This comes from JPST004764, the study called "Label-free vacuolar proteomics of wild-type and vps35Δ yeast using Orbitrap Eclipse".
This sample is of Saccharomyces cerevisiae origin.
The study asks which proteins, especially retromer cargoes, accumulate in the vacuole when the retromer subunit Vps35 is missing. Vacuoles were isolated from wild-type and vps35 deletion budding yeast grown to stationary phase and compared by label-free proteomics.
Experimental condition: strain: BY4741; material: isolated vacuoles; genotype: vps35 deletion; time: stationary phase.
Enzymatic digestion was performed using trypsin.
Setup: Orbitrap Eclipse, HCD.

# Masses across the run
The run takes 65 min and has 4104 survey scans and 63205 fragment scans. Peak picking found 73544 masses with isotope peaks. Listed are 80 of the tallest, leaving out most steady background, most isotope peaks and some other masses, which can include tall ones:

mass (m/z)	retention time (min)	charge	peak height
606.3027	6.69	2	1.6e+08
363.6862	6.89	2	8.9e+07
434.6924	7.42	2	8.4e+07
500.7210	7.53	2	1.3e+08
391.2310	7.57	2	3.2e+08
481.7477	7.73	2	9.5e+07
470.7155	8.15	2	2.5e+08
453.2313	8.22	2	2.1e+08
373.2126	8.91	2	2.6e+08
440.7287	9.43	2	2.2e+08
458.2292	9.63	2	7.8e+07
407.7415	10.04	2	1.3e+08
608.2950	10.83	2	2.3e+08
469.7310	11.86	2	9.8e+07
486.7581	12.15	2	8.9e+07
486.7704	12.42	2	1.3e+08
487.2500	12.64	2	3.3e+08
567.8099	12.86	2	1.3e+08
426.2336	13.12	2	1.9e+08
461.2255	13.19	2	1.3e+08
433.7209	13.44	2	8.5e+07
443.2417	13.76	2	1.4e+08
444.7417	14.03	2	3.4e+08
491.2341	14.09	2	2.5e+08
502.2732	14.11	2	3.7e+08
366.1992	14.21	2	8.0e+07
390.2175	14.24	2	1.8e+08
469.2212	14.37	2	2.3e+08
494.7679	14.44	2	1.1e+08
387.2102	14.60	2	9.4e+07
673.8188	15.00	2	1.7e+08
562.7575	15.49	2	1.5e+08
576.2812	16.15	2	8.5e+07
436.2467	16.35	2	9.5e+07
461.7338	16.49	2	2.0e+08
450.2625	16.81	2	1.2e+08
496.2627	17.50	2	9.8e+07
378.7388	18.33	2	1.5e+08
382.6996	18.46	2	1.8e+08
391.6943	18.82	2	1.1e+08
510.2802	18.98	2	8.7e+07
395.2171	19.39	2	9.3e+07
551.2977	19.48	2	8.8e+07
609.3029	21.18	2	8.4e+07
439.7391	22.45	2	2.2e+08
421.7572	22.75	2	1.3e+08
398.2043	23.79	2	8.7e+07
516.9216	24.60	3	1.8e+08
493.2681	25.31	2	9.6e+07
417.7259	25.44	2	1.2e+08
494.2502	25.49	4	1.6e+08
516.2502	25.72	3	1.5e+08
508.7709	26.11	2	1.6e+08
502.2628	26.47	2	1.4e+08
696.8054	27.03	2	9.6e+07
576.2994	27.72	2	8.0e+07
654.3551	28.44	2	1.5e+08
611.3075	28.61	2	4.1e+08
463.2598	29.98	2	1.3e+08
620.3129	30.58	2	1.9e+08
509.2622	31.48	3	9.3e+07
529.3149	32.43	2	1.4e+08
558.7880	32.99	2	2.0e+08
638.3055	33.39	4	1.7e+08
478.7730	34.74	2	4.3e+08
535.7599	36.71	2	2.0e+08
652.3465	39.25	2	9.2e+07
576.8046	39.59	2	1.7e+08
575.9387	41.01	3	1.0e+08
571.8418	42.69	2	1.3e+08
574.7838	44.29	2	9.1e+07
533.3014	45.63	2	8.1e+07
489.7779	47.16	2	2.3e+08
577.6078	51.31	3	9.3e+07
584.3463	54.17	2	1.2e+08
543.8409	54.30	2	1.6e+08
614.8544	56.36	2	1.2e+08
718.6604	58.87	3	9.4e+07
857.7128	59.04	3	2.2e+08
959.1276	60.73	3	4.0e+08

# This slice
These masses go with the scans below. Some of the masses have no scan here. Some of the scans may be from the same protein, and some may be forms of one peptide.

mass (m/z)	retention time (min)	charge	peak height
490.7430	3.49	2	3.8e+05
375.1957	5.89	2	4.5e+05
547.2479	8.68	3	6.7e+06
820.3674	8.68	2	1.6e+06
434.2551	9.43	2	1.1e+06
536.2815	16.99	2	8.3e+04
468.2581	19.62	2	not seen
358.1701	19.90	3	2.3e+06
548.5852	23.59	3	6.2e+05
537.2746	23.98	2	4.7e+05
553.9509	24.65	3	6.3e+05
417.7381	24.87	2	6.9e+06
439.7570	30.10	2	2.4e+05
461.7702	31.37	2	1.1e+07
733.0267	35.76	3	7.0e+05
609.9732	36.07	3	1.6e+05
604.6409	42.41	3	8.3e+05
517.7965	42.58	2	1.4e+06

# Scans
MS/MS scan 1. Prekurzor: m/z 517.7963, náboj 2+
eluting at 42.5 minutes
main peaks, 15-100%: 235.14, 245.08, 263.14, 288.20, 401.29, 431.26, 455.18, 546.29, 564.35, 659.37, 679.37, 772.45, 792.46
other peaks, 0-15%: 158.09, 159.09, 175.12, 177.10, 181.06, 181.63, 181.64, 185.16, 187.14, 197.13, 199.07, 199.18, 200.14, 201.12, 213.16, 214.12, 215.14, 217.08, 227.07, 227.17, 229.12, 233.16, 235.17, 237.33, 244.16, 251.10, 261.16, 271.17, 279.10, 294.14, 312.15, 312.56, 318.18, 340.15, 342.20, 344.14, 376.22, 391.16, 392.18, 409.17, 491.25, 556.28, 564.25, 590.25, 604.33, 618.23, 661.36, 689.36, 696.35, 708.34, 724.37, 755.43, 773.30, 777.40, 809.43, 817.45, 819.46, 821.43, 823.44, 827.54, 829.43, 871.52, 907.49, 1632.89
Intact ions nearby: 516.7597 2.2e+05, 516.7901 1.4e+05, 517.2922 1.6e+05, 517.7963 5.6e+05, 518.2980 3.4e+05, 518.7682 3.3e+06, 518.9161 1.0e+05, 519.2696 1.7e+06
Candidate peptides:
1. YVLLDLGNK [very strong, 99%]
Source protein: rRNA biogenesis protein RRP5 (RRP5, Q05022)
Fragment matches:
y2	261.16
y3	318.18
y4	431.26
y5	546.29
y6	659.37
y7	772.45
y8	871.52
b2	263.14
b3	376.22
b5	604.33
y7-NH3	755.43
a2	235.14
int(LLD)	342.20
Likely co-fragmented peptide: EDIDYLLR/2 at m/z 518.77, with y1 175.12, b2 245.08, y2 288.20, y3 401.29, y4 564.35, y5 679.37, y6 792.46, y7 907.49

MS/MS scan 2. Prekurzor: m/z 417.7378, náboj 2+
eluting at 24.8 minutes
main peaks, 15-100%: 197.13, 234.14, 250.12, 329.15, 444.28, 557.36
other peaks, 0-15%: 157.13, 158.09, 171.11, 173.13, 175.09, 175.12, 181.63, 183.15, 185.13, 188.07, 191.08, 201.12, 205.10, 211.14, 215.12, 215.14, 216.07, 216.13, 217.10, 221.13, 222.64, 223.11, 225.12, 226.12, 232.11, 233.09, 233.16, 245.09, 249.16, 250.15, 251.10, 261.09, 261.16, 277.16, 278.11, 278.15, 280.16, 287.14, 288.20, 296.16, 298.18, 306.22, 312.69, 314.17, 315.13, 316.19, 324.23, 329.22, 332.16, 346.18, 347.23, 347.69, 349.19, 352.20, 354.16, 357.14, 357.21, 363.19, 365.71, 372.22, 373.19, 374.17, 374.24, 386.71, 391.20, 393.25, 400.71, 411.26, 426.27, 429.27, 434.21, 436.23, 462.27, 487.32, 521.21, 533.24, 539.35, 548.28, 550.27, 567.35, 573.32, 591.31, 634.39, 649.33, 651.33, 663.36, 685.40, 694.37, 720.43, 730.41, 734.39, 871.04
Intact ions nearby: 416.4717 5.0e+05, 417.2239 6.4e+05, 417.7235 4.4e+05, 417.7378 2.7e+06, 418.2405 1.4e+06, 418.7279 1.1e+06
Candidate peptides:
1. NYLPLSK [very strong, 98%]
Source protein: Calcium permeable stress-gated cation channel 1 (CSC1, Q06538)
Fragment matches:
y2	234.14
y3	347.23
y4	444.28
y4++	222.64
y5	557.36
y6	720.43
b2	278.11
b3	391.20
y2-H2O	216.13
y3-H2O	329.22
y4-H2O	426.27
y5-H2O	539.35
y6-NH3++	352.20
b2-NH3	261.09
b3-H2O	373.19
b3-NH3	374.17
a2	250.12
int(LS-CO)	173.13
int(LP-CO)	183.15
int(LS)	201.12
int(LP)	211.14
int(YL-CO)	249.16
int(YL)	277.16
int(PLS-H2O)	280.16
int(PLS)	298.18
int(LPL)	324.23
int(LPLS)	411.26

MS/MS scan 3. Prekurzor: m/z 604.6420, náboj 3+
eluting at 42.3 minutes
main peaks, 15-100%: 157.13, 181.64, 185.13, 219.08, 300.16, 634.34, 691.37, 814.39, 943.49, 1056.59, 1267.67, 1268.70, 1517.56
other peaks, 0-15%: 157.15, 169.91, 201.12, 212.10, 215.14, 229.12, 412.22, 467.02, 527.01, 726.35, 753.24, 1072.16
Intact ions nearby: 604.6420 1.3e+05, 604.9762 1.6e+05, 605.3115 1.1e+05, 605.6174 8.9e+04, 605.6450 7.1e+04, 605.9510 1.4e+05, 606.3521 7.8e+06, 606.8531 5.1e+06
Candidate peptides:
1. ALDMNPNLNSHIMTLK [strong, 90%]
Source protein: Protein ECM30 (ECM30, Q06673)
Fragment matches:
y8	943.49
y9	1056.59
y11	1267.67
y11++	634.34
y12++	691.37
y14++	814.39
b2	185.13
b3	300.16
b13++	726.35
a2	157.13
int(LD-CO)	201.12
int(NP)	212.10
int(TL)	215.14
int(LD)	229.12

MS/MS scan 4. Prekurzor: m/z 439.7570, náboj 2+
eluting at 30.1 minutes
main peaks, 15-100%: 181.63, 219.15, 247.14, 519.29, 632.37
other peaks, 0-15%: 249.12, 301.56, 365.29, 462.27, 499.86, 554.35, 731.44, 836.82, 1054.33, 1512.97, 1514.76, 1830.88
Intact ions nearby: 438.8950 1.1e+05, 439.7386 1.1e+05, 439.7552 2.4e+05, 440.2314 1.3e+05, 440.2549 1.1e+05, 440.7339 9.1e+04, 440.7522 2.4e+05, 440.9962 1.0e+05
Candidate peptides:
1. FVIGSSIR [very strong, 99%]
Source protein: rRNA biogenesis protein RRP5 (RRP5, Q05022)
Fragment matches:
y4	462.27
y5	519.29
y6	632.37
y7	731.44
b2	247.14
a2	219.15

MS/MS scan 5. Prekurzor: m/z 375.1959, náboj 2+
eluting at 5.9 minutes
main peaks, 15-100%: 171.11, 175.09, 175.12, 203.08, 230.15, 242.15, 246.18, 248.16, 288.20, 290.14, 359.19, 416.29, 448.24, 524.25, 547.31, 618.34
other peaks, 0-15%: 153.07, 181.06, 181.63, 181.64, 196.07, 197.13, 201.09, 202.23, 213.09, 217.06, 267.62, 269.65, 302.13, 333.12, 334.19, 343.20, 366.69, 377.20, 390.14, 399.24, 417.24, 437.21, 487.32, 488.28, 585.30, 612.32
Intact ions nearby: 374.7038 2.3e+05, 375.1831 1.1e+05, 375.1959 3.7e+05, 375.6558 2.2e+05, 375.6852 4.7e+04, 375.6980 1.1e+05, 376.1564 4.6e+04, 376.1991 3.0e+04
Candidate peptides:
1. MAVAETK [very strong, 99%]
Source protein: Calcium permeable stress-gated cation channel 1 (CSC1, Q06538)
Fragment matches:
y2	248.16
y3	377.20
y4	448.24
y5	547.31
y6	618.34
b2	203.08
y2-H2O	230.15
y3-H2O	359.19
a2	175.09
int(AV)	171.11
int(AE)	201.09
int(AVA)	242.15
int(AET)	302.13

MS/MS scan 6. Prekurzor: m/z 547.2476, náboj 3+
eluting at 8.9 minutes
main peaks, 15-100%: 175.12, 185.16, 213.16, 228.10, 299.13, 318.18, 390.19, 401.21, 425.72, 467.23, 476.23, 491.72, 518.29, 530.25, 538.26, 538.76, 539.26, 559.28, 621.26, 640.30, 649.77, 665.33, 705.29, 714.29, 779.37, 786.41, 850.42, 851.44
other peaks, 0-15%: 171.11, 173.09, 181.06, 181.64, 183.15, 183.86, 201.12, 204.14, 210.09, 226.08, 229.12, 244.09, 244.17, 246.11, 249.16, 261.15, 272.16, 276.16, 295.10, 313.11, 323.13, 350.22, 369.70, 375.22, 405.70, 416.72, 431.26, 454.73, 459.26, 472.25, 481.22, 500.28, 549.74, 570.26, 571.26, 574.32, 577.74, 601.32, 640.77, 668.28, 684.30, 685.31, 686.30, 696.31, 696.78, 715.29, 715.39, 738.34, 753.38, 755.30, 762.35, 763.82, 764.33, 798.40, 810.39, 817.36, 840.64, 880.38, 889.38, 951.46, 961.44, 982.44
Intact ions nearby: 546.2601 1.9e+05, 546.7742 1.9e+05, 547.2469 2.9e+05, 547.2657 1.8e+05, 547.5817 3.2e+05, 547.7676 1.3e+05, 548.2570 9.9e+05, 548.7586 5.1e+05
Candidate peptides:
1. IVEGSGDGDNHSAPER [very strong, 99%]
Source protein: Calcium permeable stress-gated cation channel 1 (CSC1, Q06538)
Fragment matches:
y1	175.12
y3	401.21
y4	472.25
y5	559.28
y7	810.39
y7++	405.70
y9	982.44
y9++	491.72
y11++	577.74
y12++	621.26
y13++	649.77
y14++	714.29
y15++	763.82
b2	213.16
y13-H2O++	640.77
y14-H2O++	705.29
y15-NH3++	755.30
a2	185.16

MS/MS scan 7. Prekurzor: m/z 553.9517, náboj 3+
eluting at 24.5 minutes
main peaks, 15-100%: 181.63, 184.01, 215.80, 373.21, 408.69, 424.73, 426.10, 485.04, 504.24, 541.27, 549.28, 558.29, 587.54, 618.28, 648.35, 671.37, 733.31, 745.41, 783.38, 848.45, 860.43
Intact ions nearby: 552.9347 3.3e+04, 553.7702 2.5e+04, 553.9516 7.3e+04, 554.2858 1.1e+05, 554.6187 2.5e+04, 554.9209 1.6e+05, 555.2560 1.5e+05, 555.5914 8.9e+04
Candidate peptides:
1. KVESNIEDPVDSSIK [strong, 90%]
Source protein: rRNA biogenesis protein RRP5 (RRP5, Q05022)
Fragment matches:
y5	549.28
y6	648.35
y7	745.41
y7++	373.21
y8	860.43
b5	558.29
b6	671.37
b5-NH3	541.27

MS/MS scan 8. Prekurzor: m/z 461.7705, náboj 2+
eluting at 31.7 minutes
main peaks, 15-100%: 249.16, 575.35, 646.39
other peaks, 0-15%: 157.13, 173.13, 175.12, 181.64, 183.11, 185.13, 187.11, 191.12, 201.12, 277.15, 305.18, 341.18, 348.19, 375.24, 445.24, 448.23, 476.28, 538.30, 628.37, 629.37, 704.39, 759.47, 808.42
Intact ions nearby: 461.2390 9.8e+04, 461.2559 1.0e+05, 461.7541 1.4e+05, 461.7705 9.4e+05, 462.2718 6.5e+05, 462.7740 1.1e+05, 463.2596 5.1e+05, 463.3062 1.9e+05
Candidate peptides:
1. YIALSSIR [very strong, 99%]
Source protein: Calcium permeable stress-gated cation channel 1 (CSC1, Q06538)
Fragment matches:
y1	175.12
y3	375.24
y5	575.35
y6	646.39
y7	759.47
b2	277.15
b3	348.19
y4-NH3	445.24
y6-H2O	628.37
a2	249.16
int(IA-CO)	157.13
int(LS-CO)	173.13
int(LS-H2O)	183.11
int(IA)	185.13
int(LS)	201.12

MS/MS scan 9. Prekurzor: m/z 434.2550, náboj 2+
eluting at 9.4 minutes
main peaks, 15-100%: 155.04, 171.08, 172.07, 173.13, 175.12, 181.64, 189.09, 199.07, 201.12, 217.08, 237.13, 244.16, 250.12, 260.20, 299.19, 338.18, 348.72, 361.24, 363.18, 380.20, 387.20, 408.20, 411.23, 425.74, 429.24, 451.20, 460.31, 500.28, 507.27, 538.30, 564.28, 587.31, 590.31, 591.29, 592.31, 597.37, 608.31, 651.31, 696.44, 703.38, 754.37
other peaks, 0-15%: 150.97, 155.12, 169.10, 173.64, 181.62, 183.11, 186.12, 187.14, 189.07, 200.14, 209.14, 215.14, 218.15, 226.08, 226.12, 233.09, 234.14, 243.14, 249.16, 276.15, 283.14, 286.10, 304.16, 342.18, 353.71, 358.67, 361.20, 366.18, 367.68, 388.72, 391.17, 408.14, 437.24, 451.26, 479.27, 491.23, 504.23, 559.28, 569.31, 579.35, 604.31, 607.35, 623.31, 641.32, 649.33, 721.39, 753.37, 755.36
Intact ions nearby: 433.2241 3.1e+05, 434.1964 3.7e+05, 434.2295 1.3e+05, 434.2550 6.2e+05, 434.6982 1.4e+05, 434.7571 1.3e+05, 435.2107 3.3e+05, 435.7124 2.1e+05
Candidate peptides:
1. GNVHVTLK [very strong, 99%]
Source protein: rRNA biogenesis protein RRP5 (RRP5, Q05022)
Fragment matches:
y2	260.20
y3	361.24
y4	460.31
y5	597.37
y5++	299.19
y6	696.44
y6++	348.72
b2	172.07
b4	408.20
b5	507.27
b6	608.31
b7	721.39
y5-H2O	579.35
b2-NH3	155.04
b4-NH3	391.17
b6-H2O	590.31
b7-H2O	703.38
a3	243.14
a4	380.20
a5	479.27
precursor-NH3++	425.74
int(HVT)	338.18
int(HVTL)	451.26

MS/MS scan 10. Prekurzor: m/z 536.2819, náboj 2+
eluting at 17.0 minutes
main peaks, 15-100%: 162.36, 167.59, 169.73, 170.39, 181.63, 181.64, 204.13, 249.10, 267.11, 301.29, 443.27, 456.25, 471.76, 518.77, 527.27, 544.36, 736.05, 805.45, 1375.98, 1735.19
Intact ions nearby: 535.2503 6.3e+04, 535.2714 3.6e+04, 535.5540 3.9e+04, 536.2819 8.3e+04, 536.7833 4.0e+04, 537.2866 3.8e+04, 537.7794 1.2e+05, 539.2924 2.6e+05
Candidate peptides:
1. EHGFVNAIGK [moderate, 75%]
Source protein: rRNA biogenesis protein RRP5 (RRP5, Q05022), if the peptide is right
Fragment matches:
y2	204.13
y8	805.45
y9++	471.76
b2	267.11
b2-H2O	249.10
precursor-H2O++	527.27

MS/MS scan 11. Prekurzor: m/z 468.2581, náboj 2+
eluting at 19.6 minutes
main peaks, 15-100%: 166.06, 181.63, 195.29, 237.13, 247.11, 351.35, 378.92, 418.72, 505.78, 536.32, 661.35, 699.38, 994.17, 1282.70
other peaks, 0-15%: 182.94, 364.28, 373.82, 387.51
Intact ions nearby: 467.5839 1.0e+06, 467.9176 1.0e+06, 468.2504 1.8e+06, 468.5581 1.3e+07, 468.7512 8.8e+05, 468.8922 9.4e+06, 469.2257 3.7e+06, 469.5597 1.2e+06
Candidate peptides:
1. VHYFITR [strong, 95%]
Source protein: Calcium permeable stress-gated cation channel 1 (CSC1, Q06538)
Fragment matches:
y4	536.32
y5	699.38
y6++	418.72
b2	237.13

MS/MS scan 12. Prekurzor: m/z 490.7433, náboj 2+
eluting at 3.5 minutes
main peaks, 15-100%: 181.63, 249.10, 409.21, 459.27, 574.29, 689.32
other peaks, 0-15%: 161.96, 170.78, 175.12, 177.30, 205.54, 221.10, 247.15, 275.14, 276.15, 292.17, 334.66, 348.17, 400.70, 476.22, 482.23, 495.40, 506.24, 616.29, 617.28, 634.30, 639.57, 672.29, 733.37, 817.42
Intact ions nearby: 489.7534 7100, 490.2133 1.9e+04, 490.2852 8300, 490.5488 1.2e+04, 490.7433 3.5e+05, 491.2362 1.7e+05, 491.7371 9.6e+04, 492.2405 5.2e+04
Candidate peptides:
1. YKDDGNLR [very strong, 99%]
Source protein: Calcium permeable stress-gated cation channel 1 (CSC1, Q06538)
Fragment matches:
y1	175.12
y4	459.27
y5	574.29
y6	689.32
y7	817.42
y7++	409.21
b2	292.17
y6-NH3	672.29
y7-NH3++	400.70
b2-NH3	275.14
precursor-NH3++	482.23

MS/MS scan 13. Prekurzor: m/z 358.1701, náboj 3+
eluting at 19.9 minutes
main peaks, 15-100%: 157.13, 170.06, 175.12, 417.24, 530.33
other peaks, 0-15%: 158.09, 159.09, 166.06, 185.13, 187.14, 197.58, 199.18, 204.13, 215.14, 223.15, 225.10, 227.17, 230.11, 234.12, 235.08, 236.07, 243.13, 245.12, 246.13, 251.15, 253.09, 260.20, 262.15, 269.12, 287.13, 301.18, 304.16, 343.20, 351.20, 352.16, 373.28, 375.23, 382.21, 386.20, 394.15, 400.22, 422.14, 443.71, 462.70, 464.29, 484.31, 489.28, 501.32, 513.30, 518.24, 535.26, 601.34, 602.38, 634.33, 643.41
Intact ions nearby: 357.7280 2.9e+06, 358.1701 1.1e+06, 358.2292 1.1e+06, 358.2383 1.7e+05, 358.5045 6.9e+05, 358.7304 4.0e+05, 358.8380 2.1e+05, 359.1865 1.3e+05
Candidate peptides:
1. WDHVC(cam)LSR [strong, 90%]
Source protein: Calcium permeable stress-gated cation channel 1 (CSC1, Q06538)
Fragment matches:
y1	175.12
y2	262.15
y3	375.23
y4	535.26
y5	634.33
y6++	386.20
y7++	443.71
y1-NH3	158.09
y2-NH3	245.12
y4-NH3	518.24
immonium W	159.09

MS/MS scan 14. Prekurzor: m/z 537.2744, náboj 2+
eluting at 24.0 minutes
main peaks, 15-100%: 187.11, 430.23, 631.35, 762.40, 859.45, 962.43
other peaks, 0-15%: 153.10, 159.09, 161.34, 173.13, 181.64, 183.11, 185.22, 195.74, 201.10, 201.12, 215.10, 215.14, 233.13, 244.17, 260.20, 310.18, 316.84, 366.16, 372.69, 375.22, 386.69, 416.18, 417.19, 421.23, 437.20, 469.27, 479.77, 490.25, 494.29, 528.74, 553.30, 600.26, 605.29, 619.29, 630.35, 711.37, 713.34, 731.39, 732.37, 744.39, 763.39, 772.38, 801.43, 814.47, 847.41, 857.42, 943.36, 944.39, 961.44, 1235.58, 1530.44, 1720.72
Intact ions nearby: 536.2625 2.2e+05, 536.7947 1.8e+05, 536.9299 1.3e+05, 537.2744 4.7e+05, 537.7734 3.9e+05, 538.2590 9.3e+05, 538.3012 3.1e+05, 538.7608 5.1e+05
Candidate peptides:
1. DVPMHAYIK [very strong, 99%]
Source protein: rRNA biogenesis protein RRP5 (RRP5, Q05022)
Fragment matches:
y2	260.20
y4	494.29
y5	631.35
y6	762.40
y7	859.45
y7++	430.23
y8++	479.77
b2	215.10
a2	187.11
int(PMH)	366.16
int(PMHA)	437.20
int(PMHAY)	600.26
int(PMHAYI)	713.34

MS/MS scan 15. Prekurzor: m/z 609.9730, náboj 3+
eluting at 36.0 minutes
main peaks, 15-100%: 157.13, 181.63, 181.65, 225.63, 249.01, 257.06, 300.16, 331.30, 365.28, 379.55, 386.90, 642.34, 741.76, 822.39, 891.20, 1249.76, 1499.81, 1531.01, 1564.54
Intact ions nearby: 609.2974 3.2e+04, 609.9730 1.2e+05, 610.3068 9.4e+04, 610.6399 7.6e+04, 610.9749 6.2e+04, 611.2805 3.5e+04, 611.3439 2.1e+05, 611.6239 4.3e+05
Compared with scan 3, this peptide measures about 15.99 Da heavier. Recurring here: scan 3's b3. Moved by the same mass, divided by the ion's charge: scan 3's y11++ to 642.34, y14++ to 822.39.
Candidate peptides:
1. ALDMNPNLNSHIM(ox)TLK [weak, 60%]
Source protein: Protein ECM30 (ECM30, Q06673), if the peptide is right
Fragment matches:
y11++	642.34
y14++	822.39
b3	300.16
a2	157.13

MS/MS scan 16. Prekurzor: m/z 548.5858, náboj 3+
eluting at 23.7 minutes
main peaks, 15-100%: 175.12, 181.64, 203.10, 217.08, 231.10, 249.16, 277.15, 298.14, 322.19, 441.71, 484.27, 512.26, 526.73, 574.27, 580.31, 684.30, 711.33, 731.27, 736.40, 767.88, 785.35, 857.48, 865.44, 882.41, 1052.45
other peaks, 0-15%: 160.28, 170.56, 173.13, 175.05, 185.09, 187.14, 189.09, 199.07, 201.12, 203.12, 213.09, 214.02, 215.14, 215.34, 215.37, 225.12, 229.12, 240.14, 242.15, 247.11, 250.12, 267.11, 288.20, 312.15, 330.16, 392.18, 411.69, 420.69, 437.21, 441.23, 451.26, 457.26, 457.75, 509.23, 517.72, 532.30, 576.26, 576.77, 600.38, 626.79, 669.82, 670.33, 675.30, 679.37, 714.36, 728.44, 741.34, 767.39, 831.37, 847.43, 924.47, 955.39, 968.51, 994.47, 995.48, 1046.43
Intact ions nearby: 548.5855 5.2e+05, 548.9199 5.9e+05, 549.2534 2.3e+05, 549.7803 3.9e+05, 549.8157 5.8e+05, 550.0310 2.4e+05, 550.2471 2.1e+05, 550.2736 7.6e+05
Candidate peptides:
1. YLDTVPDEHHDFR [very strong, 99%]
Source protein: Calcium permeable stress-gated cation channel 1 (CSC1, Q06538)
Fragment matches:
y1	175.12
y2	322.19
y3	437.21
y4	574.27
y5	711.33
y6++	420.69
y7	955.39
y8	1052.45
y8++	526.73
y9++	576.26
y10++	626.79
y11++	684.30
b2	277.15
b3	392.18
y6-H2O++	411.69
y8-H2O++	517.72
y11-H2O++	675.30
a2	249.16
int(VPD)	312.15
int(LDT)	330.16
int(PDEHHD)	731.27
y9++ M+1	576.77

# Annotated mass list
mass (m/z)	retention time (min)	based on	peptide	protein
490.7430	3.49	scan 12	YKDDGNLR	CSC1
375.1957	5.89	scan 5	MAVAETK	CSC1
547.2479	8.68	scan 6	IVEGSGDGDNHSAPER	CSC1
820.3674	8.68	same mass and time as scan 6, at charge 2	IVEGSGDGDNHSAPER	CSC1
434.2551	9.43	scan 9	GNVHVTLK	RRP5
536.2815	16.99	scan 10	EHGFVNAIGK (uncertain)	RRP5, if the peptide is right
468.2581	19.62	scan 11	VHYFITR	CSC1
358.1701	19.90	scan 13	WDHVC(cam)LSR	CSC1
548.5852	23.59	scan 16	YLDTVPDEHHDFR	CSC1
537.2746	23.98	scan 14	DVPMHAYIK	RRP5
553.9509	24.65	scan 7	KVESNIEDPVDSSIK	RRP5
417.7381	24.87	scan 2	NYLPLSK	CSC1
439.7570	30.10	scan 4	FVIGSSIR	RRP5
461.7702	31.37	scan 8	YIALSSIR	CSC1
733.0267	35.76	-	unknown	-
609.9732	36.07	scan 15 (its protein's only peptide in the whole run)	ALDMNPNLNSHIM(ox)TLK (uncertain)	ECM30, if the peptide is right (rests on one peptide)
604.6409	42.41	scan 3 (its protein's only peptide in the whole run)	ALDMNPNLNSHIMTLK	ECM30 (rests on one peptide)
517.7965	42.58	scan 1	YVLLDLGNK	RRP5

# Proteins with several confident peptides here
- Scans 1, 4, 7, 9 and 14: 5 peptides of rRNA biogenesis protein RRP5 (RRP5, Q05022). These scans cover residues 382-389, 573-580, 794-802, 873-887 and 1102-1110 of its 1729 residues. Scan 10 may belong here too.
- Scans 2, 5, 6, 8, 11, 12, 13 and 16: 8 peptides of Calcium permeable stress-gated cation channel 1 (CSC1, Q06538). These scans cover residues 14-26, 67-74, 162-177, 199-205, 406-412, 422-429 and 735-749 of its 782 residues.